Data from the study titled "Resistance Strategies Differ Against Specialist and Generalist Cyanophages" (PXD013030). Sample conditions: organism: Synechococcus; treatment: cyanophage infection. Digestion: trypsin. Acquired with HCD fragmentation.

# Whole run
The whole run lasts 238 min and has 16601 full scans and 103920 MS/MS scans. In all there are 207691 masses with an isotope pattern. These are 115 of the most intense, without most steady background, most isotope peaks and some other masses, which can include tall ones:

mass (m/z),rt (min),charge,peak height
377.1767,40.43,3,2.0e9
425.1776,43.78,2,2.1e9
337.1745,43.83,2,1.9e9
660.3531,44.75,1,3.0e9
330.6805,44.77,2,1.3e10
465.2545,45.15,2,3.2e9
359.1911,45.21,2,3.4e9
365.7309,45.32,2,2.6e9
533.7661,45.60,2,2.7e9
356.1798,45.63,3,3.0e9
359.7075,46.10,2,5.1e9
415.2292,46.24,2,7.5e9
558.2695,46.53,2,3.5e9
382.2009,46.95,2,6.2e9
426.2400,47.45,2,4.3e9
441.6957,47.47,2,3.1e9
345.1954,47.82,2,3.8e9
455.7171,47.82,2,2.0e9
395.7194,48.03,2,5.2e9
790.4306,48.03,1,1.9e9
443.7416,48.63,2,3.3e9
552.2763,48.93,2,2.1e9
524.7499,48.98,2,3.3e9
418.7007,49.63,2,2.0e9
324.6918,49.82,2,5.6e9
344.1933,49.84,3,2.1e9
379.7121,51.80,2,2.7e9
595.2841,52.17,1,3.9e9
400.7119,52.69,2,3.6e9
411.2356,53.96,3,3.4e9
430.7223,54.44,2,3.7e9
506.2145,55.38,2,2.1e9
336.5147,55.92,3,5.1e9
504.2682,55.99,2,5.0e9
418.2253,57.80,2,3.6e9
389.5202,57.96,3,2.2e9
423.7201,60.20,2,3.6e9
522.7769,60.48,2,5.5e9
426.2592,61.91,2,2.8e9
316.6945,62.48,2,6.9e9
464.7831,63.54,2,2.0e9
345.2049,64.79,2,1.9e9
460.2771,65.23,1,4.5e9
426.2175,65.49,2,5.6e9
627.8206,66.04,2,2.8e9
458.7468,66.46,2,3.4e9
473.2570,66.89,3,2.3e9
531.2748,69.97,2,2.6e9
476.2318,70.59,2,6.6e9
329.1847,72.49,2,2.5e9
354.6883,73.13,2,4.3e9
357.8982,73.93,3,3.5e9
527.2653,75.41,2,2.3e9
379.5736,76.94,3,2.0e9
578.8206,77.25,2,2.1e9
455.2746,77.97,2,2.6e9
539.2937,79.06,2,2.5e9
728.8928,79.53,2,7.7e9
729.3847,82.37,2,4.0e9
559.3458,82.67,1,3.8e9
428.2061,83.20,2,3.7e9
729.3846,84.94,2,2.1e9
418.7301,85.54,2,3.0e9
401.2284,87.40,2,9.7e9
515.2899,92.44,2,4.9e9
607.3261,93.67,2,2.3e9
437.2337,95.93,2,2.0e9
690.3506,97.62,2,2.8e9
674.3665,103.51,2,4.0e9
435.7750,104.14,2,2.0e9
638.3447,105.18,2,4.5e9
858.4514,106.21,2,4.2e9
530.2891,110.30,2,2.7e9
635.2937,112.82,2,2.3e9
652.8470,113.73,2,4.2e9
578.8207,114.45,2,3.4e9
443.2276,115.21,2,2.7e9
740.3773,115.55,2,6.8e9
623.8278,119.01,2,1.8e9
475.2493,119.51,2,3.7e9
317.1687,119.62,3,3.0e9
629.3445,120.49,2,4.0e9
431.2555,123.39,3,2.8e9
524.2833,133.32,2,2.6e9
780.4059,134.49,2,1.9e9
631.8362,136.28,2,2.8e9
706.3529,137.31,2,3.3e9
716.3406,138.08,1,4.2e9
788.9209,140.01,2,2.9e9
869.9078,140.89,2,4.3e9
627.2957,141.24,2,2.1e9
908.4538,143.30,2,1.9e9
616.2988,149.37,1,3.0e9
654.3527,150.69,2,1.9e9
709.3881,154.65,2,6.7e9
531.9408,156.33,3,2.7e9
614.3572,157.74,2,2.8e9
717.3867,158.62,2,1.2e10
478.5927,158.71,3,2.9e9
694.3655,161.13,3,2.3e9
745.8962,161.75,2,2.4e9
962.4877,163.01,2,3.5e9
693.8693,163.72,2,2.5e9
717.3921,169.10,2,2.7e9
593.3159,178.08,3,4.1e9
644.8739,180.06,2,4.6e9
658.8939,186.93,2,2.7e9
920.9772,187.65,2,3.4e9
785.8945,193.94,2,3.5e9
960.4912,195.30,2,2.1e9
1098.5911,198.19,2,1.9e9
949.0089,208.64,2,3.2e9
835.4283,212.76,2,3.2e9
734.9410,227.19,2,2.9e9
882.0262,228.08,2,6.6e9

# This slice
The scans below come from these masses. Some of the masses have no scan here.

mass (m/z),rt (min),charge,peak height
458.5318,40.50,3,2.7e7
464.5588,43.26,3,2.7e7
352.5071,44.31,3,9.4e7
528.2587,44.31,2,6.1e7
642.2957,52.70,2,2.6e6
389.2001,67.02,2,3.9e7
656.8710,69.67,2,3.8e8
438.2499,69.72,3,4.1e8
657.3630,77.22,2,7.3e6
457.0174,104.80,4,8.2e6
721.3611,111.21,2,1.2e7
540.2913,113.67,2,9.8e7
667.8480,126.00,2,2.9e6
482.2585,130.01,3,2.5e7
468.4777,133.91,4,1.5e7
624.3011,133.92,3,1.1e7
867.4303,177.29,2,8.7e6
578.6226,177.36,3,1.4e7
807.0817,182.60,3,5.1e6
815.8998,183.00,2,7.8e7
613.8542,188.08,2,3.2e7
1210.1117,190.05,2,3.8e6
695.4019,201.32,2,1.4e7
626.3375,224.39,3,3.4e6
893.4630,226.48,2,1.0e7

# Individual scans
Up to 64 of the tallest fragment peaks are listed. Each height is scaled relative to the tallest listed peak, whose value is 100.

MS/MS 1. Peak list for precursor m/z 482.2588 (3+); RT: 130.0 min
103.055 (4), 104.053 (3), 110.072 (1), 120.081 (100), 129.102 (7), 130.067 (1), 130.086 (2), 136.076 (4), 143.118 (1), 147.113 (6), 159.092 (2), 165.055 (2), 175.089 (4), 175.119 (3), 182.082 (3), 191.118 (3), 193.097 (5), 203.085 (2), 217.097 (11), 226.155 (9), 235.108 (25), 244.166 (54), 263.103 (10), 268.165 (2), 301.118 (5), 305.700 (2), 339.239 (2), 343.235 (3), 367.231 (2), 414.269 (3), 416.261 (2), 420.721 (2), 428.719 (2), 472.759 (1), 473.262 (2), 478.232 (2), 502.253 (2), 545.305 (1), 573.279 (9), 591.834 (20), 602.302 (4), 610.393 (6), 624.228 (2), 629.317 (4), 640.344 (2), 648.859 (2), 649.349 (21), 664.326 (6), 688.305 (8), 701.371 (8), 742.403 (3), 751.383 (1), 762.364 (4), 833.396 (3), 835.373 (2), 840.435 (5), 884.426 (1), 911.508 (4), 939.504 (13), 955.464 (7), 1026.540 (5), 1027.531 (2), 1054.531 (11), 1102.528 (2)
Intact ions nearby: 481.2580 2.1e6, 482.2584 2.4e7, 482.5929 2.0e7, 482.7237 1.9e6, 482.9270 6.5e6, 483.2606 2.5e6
Candidates, best first:
* FDGFRPDPVAVPK (99%)
Assigned peaks: 120.081 (immonium F) | 129.102 (y1-H2O) | 130.086 (y1-NH3) | 147.113 (y1) | 226.155 (y2-H2O) | 235.108 (a2) | 244.166 (y2) | 263.103 (b2) | 268.165 (internal-PVA) | 305.700 (y6^2) | 343.235 (y3) | 367.231 (internal-PVAV) | 414.269 (y4) | 591.834 (y11^2) | 610.393 (y6) | 640.344 (y12-H2O^2) | 649.349 (y12^2) | 835.373 (b7) | 1102.528 (b10)

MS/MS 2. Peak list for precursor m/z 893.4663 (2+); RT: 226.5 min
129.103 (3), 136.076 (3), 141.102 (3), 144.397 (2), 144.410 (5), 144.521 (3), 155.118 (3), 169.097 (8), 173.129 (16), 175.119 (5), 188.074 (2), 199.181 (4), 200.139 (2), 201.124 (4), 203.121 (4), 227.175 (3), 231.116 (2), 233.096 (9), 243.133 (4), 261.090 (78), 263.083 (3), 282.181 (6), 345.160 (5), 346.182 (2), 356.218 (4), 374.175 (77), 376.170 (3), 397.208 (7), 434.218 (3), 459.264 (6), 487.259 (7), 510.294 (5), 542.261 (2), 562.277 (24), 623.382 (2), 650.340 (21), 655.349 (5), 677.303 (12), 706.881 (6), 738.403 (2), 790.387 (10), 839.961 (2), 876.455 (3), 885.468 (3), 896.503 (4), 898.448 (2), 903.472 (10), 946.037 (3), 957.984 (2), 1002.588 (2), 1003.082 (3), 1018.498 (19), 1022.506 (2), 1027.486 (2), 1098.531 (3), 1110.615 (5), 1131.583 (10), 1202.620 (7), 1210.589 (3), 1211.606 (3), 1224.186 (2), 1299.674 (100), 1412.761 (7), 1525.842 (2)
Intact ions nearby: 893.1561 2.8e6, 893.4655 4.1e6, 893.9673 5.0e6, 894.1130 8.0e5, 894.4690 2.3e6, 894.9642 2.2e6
Candidates, best first:
* MEILPAIDLLDGAC[+57.0215]VR (99%)
Assigned peaks: 141.102 (internal-PA-CO) | 169.097 (internal-PA) | 175.119 (y1) | 199.181 (internal-IL-CO) | 227.175 (internal-IL) | 233.096 (a2) | 243.133 (internal-EI) | 261.090 (b2) | 282.181 (internal-LPA) | 346.182 (a3) | 356.218 (internal-EIL) | 374.175 (b3) | 397.208 (internal-PAID) | 434.218 (y3) | 459.264 (a4) | 487.259 (b4) | 510.294 (internal-PAIDL) | 562.277 (y5) | 650.340 (y12^2) | 655.349 (b6) | 677.303 (y6) | 706.881 (y13^2) | 790.387 (y7) | 885.468 (y8-H2O) | 903.472 (y8) | 1018.498 (y9) | 1131.583 (y10) | 1202.620 (y11) | 1299.674 (y12) | 1412.761 (y13) | 1525.842 (y14)

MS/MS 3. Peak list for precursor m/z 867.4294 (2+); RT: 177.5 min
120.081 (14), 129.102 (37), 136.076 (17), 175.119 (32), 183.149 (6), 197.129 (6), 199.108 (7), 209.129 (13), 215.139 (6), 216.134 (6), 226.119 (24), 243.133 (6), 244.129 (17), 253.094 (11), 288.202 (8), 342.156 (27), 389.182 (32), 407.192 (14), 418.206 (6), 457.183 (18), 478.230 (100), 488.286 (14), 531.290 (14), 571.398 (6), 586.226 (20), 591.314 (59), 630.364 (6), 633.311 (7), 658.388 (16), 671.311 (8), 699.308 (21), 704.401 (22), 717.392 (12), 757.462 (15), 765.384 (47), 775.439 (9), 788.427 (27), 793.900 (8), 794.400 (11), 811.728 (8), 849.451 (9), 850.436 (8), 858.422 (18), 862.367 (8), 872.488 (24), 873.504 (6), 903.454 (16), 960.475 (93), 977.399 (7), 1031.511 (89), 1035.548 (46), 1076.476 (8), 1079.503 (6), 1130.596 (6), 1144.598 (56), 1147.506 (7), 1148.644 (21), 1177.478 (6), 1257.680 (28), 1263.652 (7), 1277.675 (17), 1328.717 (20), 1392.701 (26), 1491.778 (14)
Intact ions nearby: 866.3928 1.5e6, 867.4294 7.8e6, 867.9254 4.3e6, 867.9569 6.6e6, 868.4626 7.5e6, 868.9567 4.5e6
Candidates, best first:
* FGHDELYDVAVAIER (99%)
Assigned peaks: 120.081 (immonium F) | 136.076 (immonium Y) | 175.119 (y1) | 342.156 (b3) | 457.183 (b4) | 488.286 (y4) | 586.226 (b5) | 658.388 (y6) | 671.311 (a6) | 699.308 (b6) | 757.462 (y7) | 765.384 (y13^2) | 793.900 (y14^2) | 794.400 (y14^2 M+1) | 858.422 (precursor-H2O^2) | 862.367 (b7) | 872.488 (y8) | 977.399 (b8) | 1035.548 (y9) | 1076.476 (b9) | 1147.506 (b10) | 1277.675 (y11) | 1392.701 (y12)

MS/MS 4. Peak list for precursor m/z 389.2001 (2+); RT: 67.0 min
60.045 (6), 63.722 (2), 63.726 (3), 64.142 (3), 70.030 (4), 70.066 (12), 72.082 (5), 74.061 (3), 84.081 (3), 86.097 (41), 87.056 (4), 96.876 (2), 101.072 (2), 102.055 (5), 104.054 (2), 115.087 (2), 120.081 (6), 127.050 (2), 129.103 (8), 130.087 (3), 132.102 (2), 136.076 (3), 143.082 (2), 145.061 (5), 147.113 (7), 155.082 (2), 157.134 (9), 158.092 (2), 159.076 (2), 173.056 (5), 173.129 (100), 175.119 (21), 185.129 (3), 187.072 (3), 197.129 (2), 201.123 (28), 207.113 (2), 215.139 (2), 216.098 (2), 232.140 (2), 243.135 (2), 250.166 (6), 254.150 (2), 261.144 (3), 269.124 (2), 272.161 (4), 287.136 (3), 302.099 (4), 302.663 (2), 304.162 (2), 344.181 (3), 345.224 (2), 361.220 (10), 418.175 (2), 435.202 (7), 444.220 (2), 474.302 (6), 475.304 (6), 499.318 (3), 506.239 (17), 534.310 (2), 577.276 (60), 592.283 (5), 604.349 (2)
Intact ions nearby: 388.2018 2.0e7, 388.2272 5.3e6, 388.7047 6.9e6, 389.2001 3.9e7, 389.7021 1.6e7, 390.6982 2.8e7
Candidates, best first:
* SLAAMER (99%)
Assigned peaks: 60.045 (a1) | 86.097 (immonium L/I) | 102.055 (immonium E) | 104.054 (immonium M) | 115.087 (internal-AA-CO) | 143.082 (internal-AA) | 157.134 (internal-LA-CO) | 158.092 (y1-NH3) | 173.129 (a2) | 175.119 (y1) | 185.129 (internal-LA) | 201.123 (b2) | 254.150 (b3-H2O) | 272.161 (b3) | 287.136 (y2-NH3) | 304.162 (y2) | 418.175 (y3-NH3) | 435.202 (y3) | 506.239 (y4) | 577.276 (y5)

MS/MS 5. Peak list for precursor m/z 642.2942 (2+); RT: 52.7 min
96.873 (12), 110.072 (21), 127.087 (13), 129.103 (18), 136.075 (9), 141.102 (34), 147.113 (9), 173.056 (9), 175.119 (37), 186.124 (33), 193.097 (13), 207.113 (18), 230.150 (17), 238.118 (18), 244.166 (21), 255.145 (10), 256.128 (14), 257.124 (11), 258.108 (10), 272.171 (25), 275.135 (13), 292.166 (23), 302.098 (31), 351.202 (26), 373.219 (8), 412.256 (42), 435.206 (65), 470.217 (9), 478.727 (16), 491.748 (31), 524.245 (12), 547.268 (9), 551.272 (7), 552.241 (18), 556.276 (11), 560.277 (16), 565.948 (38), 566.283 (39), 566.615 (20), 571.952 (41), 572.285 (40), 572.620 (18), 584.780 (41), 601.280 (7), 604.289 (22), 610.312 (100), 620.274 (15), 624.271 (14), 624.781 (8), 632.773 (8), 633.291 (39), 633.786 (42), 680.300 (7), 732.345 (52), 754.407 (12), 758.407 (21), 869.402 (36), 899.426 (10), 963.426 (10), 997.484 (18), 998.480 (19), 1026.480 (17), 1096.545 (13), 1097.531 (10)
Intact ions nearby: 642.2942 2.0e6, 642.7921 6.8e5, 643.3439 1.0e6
Candidates, best first:
* DGELHQC[+57.0215]ATPR (99%)
Assigned peaks: 110.072 (immonium H) | 173.056 (b2) | 175.119 (y1) | 255.145 (y2-NH3) | 272.171 (y2) | 302.098 (b3) | 373.219 (y3) | 435.206 (y7^2) | 491.748 (y8^2) | 524.245 (a5) | 547.268 (y9-H2O^2) | 552.241 (b5) | 584.780 (y10^2) | 604.289 (y5) | 633.291 (precursor-H2O^2) | 633.786 (precursor-NH3^2) | 680.300 (b6) | 732.345 (y6) | 869.402 (y7)

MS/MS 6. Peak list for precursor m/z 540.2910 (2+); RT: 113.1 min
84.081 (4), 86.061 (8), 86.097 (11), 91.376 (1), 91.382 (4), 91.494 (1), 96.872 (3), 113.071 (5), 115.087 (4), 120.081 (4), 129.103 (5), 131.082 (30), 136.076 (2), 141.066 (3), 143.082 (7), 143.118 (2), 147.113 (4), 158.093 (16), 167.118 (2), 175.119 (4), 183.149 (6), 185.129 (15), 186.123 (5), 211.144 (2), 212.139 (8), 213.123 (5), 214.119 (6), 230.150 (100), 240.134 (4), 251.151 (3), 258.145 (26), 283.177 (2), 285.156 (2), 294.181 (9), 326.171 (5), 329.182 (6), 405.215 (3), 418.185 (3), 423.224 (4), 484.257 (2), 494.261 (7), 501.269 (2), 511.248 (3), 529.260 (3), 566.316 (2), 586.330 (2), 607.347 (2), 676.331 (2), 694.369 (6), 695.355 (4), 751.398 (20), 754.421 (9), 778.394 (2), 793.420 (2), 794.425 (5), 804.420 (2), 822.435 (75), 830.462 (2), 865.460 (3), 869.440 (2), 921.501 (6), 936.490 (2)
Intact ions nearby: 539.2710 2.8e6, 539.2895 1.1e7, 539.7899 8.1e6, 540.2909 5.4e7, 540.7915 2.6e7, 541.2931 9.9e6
Candidates, best first:
* [+57.0215]-TVAGSIAEFK (80%)
Assigned peaks: 84.081 (immonium K-NH3) | 86.097 (immonium L/I) | 120.081 (immonium F) | 129.103 (y1-H2O) | 131.082 (a1) | 147.113 (y1) | 185.129 (internal-IA) | 230.150 (a2) | 240.134 (b2-H2O) | 258.145 (b2) | 294.181 (y2) | 329.182 (b3) | 405.215 (y3-H2O) | 423.224 (y3) | 494.261 (y4) | 607.347 (y5) | 751.398 (y7) | 804.420 (y8-H2O) | 822.435 (y8) | 921.501 (y9)

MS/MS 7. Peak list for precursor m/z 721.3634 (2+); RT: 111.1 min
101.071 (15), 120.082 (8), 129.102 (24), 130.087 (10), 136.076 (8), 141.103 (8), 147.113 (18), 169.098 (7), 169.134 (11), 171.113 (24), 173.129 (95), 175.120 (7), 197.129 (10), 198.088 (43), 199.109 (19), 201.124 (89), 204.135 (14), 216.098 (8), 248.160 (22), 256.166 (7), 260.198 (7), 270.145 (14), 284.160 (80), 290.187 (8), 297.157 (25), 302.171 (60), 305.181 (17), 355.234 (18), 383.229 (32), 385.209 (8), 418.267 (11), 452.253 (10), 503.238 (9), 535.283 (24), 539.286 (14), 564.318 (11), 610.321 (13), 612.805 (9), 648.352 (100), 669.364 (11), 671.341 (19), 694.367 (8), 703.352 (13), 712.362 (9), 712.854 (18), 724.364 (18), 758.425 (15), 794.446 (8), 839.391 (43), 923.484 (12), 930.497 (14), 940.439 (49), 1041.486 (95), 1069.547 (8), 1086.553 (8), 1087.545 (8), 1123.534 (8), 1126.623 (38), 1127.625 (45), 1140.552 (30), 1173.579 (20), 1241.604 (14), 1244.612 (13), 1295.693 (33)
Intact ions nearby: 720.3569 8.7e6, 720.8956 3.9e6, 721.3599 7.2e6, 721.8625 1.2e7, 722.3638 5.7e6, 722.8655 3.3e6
Candidates, best first:
* SLTVTTN[+0.9840]NASFTGK (95%)
Assigned peaks: 120.082 (immonium F) | 129.102 (y1-H2O) | 130.087 (y1-NH3) | 147.113 (y1) | 173.129 (a2) | 201.124 (b2) | 204.135 (y2) | 284.160 (b3-H2O) | 302.171 (b3) | 305.181 (y3) | 383.229 (b4-H2O) | 452.253 (y4) | 539.286 (y5) | 610.321 (y6) | 712.362 (precursor-H2O^2) | 712.854 (precursor-NH3^2) | 724.364 (y7) | 839.391 (y8) | 940.439 (y9) | 1041.486 (y10) | 1123.534 (y11-NH3) | 1140.552 (y11) | 1241.604 (y12)

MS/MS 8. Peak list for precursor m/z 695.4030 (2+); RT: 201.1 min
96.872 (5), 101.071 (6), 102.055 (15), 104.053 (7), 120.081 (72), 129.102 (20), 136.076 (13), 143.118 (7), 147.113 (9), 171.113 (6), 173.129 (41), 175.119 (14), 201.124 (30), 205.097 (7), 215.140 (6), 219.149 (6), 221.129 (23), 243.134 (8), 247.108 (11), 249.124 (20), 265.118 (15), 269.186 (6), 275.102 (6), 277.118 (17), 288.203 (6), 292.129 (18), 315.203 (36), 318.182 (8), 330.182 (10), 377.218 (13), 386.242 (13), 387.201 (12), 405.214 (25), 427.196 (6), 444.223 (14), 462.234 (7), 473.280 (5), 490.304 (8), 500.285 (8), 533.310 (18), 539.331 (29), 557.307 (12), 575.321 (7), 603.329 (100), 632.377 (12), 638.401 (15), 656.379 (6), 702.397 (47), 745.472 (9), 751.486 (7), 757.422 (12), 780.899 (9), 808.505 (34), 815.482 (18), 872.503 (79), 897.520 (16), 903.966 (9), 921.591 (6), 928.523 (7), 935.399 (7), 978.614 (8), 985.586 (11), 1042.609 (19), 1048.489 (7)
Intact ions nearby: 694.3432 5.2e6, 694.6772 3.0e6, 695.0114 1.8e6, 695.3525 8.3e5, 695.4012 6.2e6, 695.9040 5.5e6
Candidates, best first:
* ISFGLGLVPAM[+15.9949]LR (99%)
Assigned peaks: 104.053 (immonium M) | 120.081 (immonium F) | 143.118 (internal-GL-CO) | 171.113 (internal-GL) | 173.129 (a2) | 175.119 (y1) | 201.124 (b2) | 205.097 (internal-FG) | 288.203 (y2) | 292.129 (internal-SFG) | 318.182 (internal-FGL) | 330.182 (b3-H2O) | 377.218 (a4) | 387.201 (b4-H2O) | 405.214 (b4) | 500.285 (b5-H2O) | 539.331 (y5-CH4SO) | 557.307 (b6-H2O) | 575.321 (b6) | 603.329 (y5) | 638.401 (y6-CH4SO) | 702.397 (y6) | 751.486 (y7-CH4SO) | 808.505 (y8-CH4SO) | 815.482 (y7) | 872.503 (y8) | 921.591 (y9-CH4SO) | 978.614 (y10-CH4SO) | 985.586 (y9) | 1042.609 (y10)

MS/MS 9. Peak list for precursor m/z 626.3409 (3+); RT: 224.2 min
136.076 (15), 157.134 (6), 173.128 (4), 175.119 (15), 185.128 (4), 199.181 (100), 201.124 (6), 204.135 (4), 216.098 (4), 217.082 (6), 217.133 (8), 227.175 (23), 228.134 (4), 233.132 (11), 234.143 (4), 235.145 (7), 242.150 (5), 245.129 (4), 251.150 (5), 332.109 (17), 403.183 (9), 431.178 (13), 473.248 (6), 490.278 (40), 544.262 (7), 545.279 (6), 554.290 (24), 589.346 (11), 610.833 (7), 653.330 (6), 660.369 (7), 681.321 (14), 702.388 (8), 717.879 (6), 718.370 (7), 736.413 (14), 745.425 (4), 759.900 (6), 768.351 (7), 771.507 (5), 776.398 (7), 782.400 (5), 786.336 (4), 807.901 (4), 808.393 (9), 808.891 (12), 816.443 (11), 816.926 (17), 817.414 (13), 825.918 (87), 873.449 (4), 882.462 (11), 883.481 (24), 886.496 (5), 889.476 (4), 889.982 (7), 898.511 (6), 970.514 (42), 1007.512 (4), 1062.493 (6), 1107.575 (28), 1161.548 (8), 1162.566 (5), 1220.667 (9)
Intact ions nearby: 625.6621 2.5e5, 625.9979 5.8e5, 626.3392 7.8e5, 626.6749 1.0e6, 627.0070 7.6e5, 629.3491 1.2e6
Candidates, best first:
* LISEDVLHSFFVPAFR (90%)
Assigned peaks: 173.128 (internal-IS-CO) | 175.119 (y1) | 199.181 (a2) | 201.124 (internal-IS) | 217.082 (internal-SE) | 227.175 (b2) | 251.150 (internal-LH) | 332.109 (internal-SED) | 431.178 (internal-SEDV) | 473.248 (y4-NH3) | 490.278 (y4) | 554.290 (y9^2) | 589.346 (y5) | 610.833 (y10^2) | 660.369 (y11^2) | 717.879 (y12^2) | 736.413 (y6) | 782.400 (y13^2) | 825.918 (y14^2) | 873.449 (y15-H2O^2) | 882.462 (y15^2) | 883.481 (y7) | 889.476 (b8-H2O) | 970.514 (y8) | 1107.575 (y9) | 1220.667 (y10)

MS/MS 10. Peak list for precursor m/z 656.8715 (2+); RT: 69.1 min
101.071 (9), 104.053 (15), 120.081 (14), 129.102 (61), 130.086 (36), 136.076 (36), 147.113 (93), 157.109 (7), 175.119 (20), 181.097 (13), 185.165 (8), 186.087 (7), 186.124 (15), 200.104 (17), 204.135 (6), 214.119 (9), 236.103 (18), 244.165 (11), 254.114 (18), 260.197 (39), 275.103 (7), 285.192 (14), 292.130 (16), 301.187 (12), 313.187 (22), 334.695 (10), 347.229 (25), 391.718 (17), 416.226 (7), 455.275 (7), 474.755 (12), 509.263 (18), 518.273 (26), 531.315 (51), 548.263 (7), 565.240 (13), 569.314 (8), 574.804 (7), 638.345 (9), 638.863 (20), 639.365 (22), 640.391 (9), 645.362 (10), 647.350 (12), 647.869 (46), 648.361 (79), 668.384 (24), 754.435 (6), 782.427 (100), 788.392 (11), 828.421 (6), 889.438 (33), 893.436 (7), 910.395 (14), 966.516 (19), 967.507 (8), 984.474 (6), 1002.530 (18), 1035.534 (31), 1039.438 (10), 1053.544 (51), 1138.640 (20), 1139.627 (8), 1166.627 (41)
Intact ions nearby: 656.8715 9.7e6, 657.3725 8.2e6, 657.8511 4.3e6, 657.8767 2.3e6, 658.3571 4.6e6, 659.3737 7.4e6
Candidates, best first:
* RIGQNVNPSSIK (99%)
Assigned peaks: 101.071 (immonium Q) | 129.102 (y1-H2O) | 130.086 (y1-NH3) | 147.113 (y1) | 186.087 (internal-GQ) | 186.124 (internal-NV-CO) | 214.119 (internal-NV) | 260.197 (y2) | 334.695 (b6^2) | 347.229 (y3) | 391.718 (b7^2) | 455.275 (b4) | 474.755 (b9-H2O^2) | 518.273 (b10-H2O^2) | 531.315 (y5) | 569.314 (b5) | 640.391 (a6) | 645.362 (y6) | 647.869 (precursor-H2O^2) | 648.361 (precursor-NH3^2) | 668.384 (b6) | 754.435 (a7) | 782.427 (b7) | 966.516 (b9) | 1035.534 (b10-H2O) | 1053.544 (b10) | 1138.640 (a11) | 1166.627 (b11)

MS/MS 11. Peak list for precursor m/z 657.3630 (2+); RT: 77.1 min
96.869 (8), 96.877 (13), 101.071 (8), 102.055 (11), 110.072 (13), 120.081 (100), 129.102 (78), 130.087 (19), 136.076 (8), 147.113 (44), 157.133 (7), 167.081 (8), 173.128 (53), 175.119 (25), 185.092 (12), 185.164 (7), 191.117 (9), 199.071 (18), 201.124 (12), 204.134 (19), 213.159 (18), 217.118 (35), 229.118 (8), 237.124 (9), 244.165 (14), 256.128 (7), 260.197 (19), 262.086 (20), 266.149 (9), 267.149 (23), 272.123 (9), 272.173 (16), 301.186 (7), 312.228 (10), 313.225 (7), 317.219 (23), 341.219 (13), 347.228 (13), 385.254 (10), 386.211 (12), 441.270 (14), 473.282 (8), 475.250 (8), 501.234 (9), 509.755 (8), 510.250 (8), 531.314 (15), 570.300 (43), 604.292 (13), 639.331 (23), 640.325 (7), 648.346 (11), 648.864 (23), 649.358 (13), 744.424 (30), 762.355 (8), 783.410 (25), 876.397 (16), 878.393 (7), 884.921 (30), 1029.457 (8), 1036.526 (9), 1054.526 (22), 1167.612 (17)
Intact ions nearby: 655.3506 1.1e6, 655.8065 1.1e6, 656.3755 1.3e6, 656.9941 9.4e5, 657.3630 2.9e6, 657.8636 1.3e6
Relative to scan 10, the neutral mass is about 0.98 Da heavier. Recurring here: scan 10's y1, y2, y3 and y5. Shifted by that mass: that scan's b5 to 570.300, b7 to 783.410, b10 to 1054.526, b11 to 1167.612.
Candidates, best first:
* RIGQN[+0.9840]VNPSSIK (85%)
Assigned peaks: 101.071 (immonium Q) | 129.102 (y1-H2O) | 130.087 (y1-NH3) | 147.113 (y1) | 260.197 (y2) | 272.123 (internal-PSS) | 347.228 (y3) | 475.250 (b9-H2O^2) | 531.314 (y5) | 570.300 (b5) | 744.424 (y7) | 783.410 (b7) | 1054.526 (b10) | 1167.612 (b11)

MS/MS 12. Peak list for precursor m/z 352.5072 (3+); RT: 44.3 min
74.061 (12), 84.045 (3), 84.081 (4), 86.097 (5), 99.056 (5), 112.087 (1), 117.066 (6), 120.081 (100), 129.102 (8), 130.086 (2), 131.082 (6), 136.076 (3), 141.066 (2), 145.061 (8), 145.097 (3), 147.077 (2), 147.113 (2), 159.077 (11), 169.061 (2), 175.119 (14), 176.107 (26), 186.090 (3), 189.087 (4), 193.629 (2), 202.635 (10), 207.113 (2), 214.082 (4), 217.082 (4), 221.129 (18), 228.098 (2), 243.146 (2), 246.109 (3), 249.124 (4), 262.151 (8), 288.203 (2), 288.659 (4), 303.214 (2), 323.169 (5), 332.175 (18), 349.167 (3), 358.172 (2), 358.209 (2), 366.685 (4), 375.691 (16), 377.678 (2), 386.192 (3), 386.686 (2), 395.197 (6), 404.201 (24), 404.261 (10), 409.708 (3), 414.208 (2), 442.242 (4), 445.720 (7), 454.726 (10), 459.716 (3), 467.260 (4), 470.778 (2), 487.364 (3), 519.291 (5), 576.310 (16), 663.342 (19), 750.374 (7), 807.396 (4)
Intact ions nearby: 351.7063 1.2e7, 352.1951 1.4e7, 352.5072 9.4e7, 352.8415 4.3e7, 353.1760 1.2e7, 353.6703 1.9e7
Candidates, best first:
* FTGSSGDTKR (90%)
Assigned peaks: 74.061 (immonium T) | 84.081 (immonium K-NH3) | 112.087 (immonium R-NH3) | 117.066 (internal-GS-CO) | 120.081 (immonium F) | 131.082 (internal-TG-CO) | 141.066 (internal-TG-H2O) | 145.061 (internal-GS) | 159.077 (internal-TG) | 175.119 (y1) | 189.087 (internal-DT-CO) | 193.629 (y3-H2O^2) | 202.635 (y3^2) | 217.082 (internal-DT) | 221.129 (a2) | 228.098 (internal-TGS-H2O) | 246.109 (internal-TGS) | 249.124 (b2) | 288.659 (y5^2) | 303.214 (y2) | 323.169 (y6-H2O^2) | 332.175 (y6^2) | 366.685 (y7-H2O^2) | 375.691 (y7^2) | 395.197 (y8-H2O^2) | 404.201 (y8^2) | 404.261 (y3) | 445.720 (y9-H2O^2) | 454.726 (y9^2) | 519.291 (y4) | 576.310 (y5) | 663.342 (y6) | 750.374 (y7) | 807.396 (y8)

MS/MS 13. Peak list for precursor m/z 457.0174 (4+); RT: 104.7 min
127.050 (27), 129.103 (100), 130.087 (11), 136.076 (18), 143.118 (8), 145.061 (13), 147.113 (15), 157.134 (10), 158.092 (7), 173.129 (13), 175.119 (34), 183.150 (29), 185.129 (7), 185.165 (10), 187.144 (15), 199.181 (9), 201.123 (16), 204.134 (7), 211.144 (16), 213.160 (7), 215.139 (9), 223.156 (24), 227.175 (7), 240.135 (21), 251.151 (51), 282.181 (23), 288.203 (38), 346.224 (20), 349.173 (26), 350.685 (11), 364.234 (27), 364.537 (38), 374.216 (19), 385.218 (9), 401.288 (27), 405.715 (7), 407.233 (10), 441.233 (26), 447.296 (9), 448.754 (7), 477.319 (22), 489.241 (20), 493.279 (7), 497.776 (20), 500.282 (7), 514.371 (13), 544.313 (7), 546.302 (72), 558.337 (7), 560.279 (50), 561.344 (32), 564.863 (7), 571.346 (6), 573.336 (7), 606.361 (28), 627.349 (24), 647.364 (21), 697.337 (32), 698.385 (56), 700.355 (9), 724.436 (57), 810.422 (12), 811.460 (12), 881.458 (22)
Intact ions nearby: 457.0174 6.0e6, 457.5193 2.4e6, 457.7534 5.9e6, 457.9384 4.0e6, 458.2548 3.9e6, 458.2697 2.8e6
Candidates, best first:
* HLLLEKPIALHADQAR (99%)
Assigned peaks: 157.134 (internal-IA-CO) | 158.092 (y1-NH3) | 175.119 (y1) | 183.150 (internal-PI-CO) | 185.129 (internal-IA) | 199.181 (internal-LL-CO) | 211.144 (internal-PI) | 223.156 (a2) | 227.175 (internal-LL) | 251.151 (b2) | 282.181 (internal-PIA) | 346.224 (b3-H2O) | 349.173 (y6^2) | 364.234 (b3) | 364.537 (y10^3) | 374.216 (y3) | 405.715 (y7^2) | 407.233 (y11^3) | 441.233 (y8^2) | 477.319 (b4) | 489.241 (y4) | 497.776 (y9^2) | 546.302 (y10^2) | 560.279 (y5) | 564.863 (b10^2) | 606.361 (b5) | 697.337 (y6) | 810.422 (y7) | 881.458 (y8)

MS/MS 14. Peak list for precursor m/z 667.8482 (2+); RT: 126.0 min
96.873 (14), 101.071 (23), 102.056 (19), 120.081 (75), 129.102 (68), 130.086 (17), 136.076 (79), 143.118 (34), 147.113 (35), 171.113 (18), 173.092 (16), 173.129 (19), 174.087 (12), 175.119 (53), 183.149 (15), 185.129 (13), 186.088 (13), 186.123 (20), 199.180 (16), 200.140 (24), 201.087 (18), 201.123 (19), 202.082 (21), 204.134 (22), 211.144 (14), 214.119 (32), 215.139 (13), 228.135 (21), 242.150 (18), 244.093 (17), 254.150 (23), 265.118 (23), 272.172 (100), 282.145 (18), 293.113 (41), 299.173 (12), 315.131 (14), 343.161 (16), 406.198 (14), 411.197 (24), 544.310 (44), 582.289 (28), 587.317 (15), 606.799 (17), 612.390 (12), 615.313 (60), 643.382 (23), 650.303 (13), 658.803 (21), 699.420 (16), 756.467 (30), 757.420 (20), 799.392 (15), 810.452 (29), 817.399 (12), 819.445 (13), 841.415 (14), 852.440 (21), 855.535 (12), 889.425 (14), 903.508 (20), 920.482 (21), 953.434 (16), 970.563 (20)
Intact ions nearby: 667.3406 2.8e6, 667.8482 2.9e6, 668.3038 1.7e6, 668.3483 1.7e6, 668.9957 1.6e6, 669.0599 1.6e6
Candidates, best first:
* NSYDVIVPVSGGK (90%)
Assigned peaks: 129.102 (y1-H2O) | 130.086 (y1-NH3) | 136.076 (immonium Y) | 147.113 (y1) | 174.087 (a2) | 186.123 (y2-H2O) | 202.082 (b2) | 204.134 (y2) | 544.310 (y6) | 643.382 (y7) | 756.467 (y8) | 855.535 (y9) | 970.563 (y10)

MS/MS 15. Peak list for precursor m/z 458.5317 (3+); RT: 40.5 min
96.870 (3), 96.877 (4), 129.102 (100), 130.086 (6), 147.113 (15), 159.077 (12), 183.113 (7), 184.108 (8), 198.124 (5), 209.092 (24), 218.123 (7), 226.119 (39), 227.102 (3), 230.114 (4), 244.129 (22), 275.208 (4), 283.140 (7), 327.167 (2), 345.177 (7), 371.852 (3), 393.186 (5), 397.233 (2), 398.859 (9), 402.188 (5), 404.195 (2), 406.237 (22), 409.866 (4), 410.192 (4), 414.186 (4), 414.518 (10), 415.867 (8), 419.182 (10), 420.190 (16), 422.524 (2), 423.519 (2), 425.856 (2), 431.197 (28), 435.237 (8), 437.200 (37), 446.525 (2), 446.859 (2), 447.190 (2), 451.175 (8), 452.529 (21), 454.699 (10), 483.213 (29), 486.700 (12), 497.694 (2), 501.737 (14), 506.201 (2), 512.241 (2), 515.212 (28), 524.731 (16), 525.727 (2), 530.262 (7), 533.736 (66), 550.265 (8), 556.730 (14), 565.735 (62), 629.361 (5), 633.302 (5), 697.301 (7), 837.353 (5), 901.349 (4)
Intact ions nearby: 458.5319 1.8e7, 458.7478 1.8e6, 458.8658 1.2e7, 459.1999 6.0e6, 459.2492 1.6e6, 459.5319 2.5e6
Candidates, best first:
* DKTGAGM[+15.9949]M[+15.9949]DC[+57.0215]KK (90%)
Assigned peaks: 129.102 (y1-H2O) | 130.086 (y1-NH3) | 147.113 (y1) | 218.123 (y3^2) | 226.119 (b2-H2O) | 227.102 (b2-NH3) | 230.114 (internal-TGA) | 244.129 (b2) | 275.208 (y2) | 327.167 (b3-H2O) | 345.177 (b3) | 420.190 (y11^3) | 435.237 (y3) | 437.200 (precursor-CH4SO^3) | 452.529 (precursor-H2O^3) | 454.699 (y8-CH4SO^2) | 483.213 (y9-CH4SO^2) | 486.700 (y8^2) | 512.241 (b6-H2O) | 515.212 (y9^2) | 530.262 (b6) | 533.736 (y10-CH4SO^2) | 550.265 (y4) | 556.730 (y10-H2O^2) | 565.735 (y10^2) | 633.302 (y5-CH4SO) | 697.301 (y5)

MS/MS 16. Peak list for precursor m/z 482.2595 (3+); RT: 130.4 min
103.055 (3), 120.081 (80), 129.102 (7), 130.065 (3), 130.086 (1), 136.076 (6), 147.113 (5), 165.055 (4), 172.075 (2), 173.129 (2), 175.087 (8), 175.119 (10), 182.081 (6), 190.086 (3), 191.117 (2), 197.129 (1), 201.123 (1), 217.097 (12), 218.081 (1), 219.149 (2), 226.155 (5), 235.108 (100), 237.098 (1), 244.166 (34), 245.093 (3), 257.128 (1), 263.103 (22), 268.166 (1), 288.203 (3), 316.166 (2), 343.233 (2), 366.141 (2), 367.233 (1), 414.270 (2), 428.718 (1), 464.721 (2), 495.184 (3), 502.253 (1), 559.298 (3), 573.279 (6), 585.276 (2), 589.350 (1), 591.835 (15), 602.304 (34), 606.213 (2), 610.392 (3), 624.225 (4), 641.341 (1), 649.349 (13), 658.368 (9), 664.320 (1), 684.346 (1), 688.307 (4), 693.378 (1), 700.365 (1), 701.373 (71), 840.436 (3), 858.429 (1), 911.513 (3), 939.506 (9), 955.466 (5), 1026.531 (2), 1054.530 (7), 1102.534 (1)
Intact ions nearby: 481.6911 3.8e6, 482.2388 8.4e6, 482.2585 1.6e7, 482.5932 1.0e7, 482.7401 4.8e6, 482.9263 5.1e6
The same precursor as scan 1 and at about the same time. The peaks in common include scan 1's b10, y1, y2, y3, y4, y6, y11^2 and y12^2.
Candidates, best first:
* FDGFRPDPVAVPK (99%)
Assigned peaks: 120.081 (immonium F) | 129.102 (y1-H2O) | 130.086 (y1-NH3) | 147.113 (y1) | 197.129 (internal-PV) | 226.155 (y2-H2O) | 235.108 (a2) | 244.166 (y2) | 245.093 (b2-H2O) | 263.103 (b2) | 268.166 (internal-PVA) | 343.233 (y3) | 367.233 (internal-PVAV) | 414.270 (y4) | 591.835 (y11^2) | 610.392 (y6) | 649.349 (y12^2) | 1102.534 (b10)

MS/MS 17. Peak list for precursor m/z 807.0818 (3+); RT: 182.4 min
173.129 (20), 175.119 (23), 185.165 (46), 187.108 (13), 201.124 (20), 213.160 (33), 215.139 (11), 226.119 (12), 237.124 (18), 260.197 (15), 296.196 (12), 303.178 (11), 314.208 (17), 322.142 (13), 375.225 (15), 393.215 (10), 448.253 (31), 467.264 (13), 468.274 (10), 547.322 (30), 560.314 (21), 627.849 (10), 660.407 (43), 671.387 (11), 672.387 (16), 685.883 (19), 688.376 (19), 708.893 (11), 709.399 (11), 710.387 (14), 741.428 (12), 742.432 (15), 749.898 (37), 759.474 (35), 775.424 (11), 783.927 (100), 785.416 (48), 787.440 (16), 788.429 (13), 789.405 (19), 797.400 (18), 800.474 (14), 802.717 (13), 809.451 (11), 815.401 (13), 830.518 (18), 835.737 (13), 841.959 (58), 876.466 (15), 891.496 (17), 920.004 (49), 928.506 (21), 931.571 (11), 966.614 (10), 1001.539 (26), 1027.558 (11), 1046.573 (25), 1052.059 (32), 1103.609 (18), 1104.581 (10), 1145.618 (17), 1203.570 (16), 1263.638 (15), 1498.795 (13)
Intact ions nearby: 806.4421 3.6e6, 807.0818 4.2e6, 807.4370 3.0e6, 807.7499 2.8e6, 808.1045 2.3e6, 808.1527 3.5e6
Candidates, best first:
* FAPQAGGSVLVEC[+57.0215]GDTAVLVTATR (99%)
Assigned peaks: 175.119 (y1) | 296.196 (internal-LVT-H2O) | 314.208 (internal-LVT) | 448.253 (y4) | 547.322 (y5) | 660.407 (y6) | 759.474 (y7) | 797.400 (b9-H2O) | 815.401 (b9) | 830.518 (y8) | 931.571 (y9) | 1027.558 (b11) | 1103.609 (y11) | 1263.638 (y12)

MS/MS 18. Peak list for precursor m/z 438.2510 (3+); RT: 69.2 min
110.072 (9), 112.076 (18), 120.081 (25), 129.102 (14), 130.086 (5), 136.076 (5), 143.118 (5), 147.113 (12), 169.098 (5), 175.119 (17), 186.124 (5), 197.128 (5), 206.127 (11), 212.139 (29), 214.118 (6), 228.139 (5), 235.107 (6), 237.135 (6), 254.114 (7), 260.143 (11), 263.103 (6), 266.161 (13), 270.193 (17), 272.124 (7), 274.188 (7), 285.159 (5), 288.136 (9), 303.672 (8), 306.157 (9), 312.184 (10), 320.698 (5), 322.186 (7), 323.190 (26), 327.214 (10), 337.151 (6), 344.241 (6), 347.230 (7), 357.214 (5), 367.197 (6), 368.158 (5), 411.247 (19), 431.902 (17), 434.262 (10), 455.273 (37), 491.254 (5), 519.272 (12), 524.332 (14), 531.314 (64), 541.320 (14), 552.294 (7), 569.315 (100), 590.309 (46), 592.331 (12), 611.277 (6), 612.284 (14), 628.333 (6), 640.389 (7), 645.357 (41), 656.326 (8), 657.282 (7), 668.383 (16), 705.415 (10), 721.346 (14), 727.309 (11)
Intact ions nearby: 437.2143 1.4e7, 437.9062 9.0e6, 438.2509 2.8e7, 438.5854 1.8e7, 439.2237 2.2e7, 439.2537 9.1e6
The same neutral mass as scan 10, at another charge and at about the same time. Recurring here: scan 10's b4, b5, b6, y1, y3, y5 and y6.
Candidates, best first:
* RIGQNVNPSSIK (99%)
Assigned peaks: 129.102 (y1-H2O) | 130.086 (y1-NH3) | 147.113 (y1) | 186.124 (internal-NV-CO) | 214.118 (internal-NV) | 228.139 (b4^2) | 254.114 (internal-PSS-H2O) | 266.161 (y5^2) | 270.193 (b2) | 272.124 (internal-PSS) | 285.159 (b5^2) | 327.214 (b3) | 347.230 (y3) | 434.262 (y4) | 455.273 (b4) | 531.314 (y5) | 541.320 (a5) | 552.294 (b5-NH3) | 569.315 (b5) | 628.333 (y6-NH3) | 640.389 (a6) | 645.357 (y6) | 668.383 (b6)

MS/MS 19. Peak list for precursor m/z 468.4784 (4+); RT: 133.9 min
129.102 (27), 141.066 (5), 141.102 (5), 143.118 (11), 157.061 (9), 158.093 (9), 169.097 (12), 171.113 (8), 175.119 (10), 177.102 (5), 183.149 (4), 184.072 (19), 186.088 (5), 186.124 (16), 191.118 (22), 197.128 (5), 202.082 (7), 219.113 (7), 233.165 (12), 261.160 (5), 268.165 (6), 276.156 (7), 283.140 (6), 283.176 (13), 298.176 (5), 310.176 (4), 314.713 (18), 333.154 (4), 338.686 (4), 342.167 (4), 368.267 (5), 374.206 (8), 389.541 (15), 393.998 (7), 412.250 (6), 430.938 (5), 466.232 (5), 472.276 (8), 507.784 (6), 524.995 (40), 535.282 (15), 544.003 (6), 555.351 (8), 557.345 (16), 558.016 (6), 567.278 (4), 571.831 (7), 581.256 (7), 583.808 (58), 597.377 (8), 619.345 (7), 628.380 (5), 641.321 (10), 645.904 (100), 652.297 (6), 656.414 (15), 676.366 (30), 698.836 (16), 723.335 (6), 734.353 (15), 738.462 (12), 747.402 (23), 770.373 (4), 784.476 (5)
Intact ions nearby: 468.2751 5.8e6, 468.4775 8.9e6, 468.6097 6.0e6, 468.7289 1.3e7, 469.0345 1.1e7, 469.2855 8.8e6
Candidates, best first:
* AFNAADDPMDRLEIHR (99%)
Assigned peaks: 158.093 (y1-NH3) | 175.119 (y1) | 191.118 (a2) | 219.113 (b2) | 333.154 (b3) | 389.541 (y9^3) | 412.250 (y6^2) | 535.282 (y8^2) | 583.808 (y9^2) | 641.321 (y10^2) | 698.836 (y11^2) | 734.353 (y12^2)

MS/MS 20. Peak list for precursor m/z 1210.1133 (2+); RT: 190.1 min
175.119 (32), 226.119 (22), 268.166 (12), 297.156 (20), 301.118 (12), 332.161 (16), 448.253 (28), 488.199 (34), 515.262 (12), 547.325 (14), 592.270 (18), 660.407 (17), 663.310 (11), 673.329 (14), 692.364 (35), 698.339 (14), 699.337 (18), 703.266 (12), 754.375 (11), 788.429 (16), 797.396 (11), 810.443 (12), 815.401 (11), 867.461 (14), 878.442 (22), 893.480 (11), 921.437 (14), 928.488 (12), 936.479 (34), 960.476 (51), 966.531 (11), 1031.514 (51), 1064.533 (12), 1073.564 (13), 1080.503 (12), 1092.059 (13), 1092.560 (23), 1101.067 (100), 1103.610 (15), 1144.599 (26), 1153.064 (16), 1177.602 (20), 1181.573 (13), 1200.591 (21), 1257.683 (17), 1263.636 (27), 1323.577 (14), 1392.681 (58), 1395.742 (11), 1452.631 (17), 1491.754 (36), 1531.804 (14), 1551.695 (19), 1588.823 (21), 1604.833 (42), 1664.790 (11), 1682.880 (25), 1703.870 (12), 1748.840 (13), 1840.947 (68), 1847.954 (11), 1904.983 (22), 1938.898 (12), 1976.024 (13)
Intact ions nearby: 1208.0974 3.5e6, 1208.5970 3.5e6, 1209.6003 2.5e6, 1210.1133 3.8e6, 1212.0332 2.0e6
The same neutral mass as scan 17, in a different charge state, but 8 min later. Recurring here: scan 17's b9, y1, y4, y5, y6, y11 and y12.
Candidates, best first:
* FAPQAGGSVLVEC[+57.0215]GDTAVLVTATR (90%)
Assigned peaks: 175.119 (y1) | 297.156 (internal-APQ) | 448.253 (y4) | 515.262 (b5) | 547.325 (y5) | 660.407 (y6) | 698.339 (b8-H2O) | 797.396 (b9-H2O) | 815.401 (b9) | 928.488 (b10) | 1092.059 (y22-H2O^2) | 1092.560 (y22-NH3^2) | 1101.067 (y22^2) | 1103.610 (y11) | 1263.636 (y12) | 1392.681 (y13) | 1491.754 (y14) | 1604.833 (y15) | 1847.954 (y18) | 1904.983 (y19) | 1976.024 (y20)

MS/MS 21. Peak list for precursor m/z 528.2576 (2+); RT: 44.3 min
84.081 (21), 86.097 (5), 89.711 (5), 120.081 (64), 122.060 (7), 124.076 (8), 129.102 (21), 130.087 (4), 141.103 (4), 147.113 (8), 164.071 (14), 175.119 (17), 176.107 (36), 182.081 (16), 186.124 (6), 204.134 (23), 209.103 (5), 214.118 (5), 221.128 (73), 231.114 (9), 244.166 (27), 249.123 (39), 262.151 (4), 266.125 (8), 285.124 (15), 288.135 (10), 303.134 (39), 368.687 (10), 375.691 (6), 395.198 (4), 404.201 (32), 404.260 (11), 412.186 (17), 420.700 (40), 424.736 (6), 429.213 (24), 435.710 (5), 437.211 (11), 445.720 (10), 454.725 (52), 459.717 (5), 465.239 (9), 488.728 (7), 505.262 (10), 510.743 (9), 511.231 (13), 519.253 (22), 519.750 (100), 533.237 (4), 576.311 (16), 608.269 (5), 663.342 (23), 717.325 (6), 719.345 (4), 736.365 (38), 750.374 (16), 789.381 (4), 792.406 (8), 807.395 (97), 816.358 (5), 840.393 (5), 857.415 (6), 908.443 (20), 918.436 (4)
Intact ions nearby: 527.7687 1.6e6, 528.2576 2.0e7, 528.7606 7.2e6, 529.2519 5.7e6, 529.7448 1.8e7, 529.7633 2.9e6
Same neutral mass as scan 12, at another charge and at about the same time. The peaks in common include that scan's y3, y5, y6, y7, y7^2, y8, y8^2 and y9^2.
Candidates, best first:
* FTGSSGDTKR (99%)
Assigned peaks: 84.081 (immonium K-NH3) | 120.081 (immonium F) | 175.119 (y1) | 221.128 (a2) | 231.114 (b2-H2O) | 249.123 (b2) | 288.135 (b3-H2O) | 375.691 (y7^2) | 395.198 (y8-H2O^2) | 404.201 (y8^2) | 404.260 (y3) | 445.720 (y9-H2O^2) | 454.725 (y9^2) | 519.253 (precursor-H2O^2) | 519.750 (precursor-NH3^2) | 576.311 (y5) | 663.342 (y6) | 750.374 (y7) | 789.381 (y8-H2O) | 807.395 (y8) | 908.443 (y9)

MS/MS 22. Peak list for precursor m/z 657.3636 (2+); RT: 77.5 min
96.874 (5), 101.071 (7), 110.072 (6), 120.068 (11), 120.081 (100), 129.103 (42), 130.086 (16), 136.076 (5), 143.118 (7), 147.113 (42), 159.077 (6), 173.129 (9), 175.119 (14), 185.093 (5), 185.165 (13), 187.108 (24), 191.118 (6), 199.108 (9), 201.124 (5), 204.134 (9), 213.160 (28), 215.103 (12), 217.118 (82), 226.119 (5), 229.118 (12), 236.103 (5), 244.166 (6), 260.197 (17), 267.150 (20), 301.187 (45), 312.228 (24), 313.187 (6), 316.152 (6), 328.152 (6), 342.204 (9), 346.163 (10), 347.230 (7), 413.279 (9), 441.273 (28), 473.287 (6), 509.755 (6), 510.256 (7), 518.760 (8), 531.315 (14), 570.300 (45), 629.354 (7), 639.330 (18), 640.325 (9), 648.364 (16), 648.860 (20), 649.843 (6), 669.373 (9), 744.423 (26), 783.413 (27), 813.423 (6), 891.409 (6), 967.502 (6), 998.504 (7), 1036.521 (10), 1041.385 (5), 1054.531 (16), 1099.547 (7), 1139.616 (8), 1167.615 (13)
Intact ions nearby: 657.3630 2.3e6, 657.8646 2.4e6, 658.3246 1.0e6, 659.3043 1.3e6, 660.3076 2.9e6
Same precursor as scan 11 and at about the same time. The peaks in common include scan 11's b7, b10, b11, y1, y2, y3, y5 and y7.
Candidates, best first:
* RIGQN[+0.9840]VNPSSIK (95%)
Assigned peaks: 101.071 (immonium Q) | 129.103 (y1-H2O) | 130.086 (y1-NH3) | 147.113 (y1) | 260.197 (y2) | 347.230 (y3) | 518.760 (b10-H2O^2) | 531.315 (y5) | 570.300 (b5) | 648.364 (precursor-H2O^2) | 648.860 (precursor-H2O^2 M+1) | 669.373 (b6) | 744.423 (y7) | 783.413 (b7) | 967.502 (b9) | 1036.521 (b10-H2O) | 1054.531 (b10) | 1139.616 (y11-H2O) | 1167.615 (b11)

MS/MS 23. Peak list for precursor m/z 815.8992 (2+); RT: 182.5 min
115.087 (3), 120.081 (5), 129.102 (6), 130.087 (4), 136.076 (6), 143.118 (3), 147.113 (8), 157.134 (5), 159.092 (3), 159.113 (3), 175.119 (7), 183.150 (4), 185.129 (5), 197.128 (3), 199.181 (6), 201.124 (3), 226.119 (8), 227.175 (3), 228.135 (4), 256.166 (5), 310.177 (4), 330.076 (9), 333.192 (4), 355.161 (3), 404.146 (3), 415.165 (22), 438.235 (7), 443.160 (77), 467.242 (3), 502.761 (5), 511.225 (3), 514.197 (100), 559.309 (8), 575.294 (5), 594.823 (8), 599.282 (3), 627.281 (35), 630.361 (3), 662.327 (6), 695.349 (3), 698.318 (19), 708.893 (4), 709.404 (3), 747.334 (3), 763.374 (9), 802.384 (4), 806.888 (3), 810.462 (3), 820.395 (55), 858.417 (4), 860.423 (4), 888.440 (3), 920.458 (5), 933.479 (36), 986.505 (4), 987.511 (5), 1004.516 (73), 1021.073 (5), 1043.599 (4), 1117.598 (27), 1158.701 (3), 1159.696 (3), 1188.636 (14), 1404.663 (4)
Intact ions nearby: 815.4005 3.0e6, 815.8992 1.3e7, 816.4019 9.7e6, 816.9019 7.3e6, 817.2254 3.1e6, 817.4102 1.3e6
Candidates, best first: no reliable match

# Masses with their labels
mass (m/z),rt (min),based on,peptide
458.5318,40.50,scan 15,DKTGAGM[+15.9949]M[+15.9949]DC[+57.0215]KK
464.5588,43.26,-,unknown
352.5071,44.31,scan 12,FTGSSGDTKR
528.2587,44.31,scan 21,FTGSSGDTKR
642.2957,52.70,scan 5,DGELHQC[+57.0215]ATPR
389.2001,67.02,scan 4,SLAAMER
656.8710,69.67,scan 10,RIGQNVNPSSIK
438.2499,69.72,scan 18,RIGQNVNPSSIK
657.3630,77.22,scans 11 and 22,RIGQN[+0.9840]VNPSSIK
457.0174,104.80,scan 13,HLLLEKPIALHADQAR
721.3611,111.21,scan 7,SLTVTTN[+0.9840]NASFTGK
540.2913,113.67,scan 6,[+57.0215]-TVAGSIAEFK (uncertain)
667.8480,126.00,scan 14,NSYDVIVPVSGGK
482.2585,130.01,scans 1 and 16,FDGFRPDPVAVPK
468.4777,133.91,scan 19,AFNAADDPMDRLEIHR
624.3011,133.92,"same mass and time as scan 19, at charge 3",AFNAADDPMDRLEIHR
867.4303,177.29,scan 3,FGHDELYDVAVAIER
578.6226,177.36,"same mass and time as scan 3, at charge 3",FGHDELYDVAVAIER
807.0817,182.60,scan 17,FAPQAGGSVLVEC[+57.0215]GDTAVLVTATR
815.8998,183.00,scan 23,unknown
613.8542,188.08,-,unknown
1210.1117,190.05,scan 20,FAPQAGGSVLVEC[+57.0215]GDTAVLVTATR
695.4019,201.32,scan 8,ISFGLGLVPAM[+15.9949]LR
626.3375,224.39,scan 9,LISEDVLHSFFVPAFR
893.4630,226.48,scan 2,MEILPAIDLLDGAC[+57.0215]VR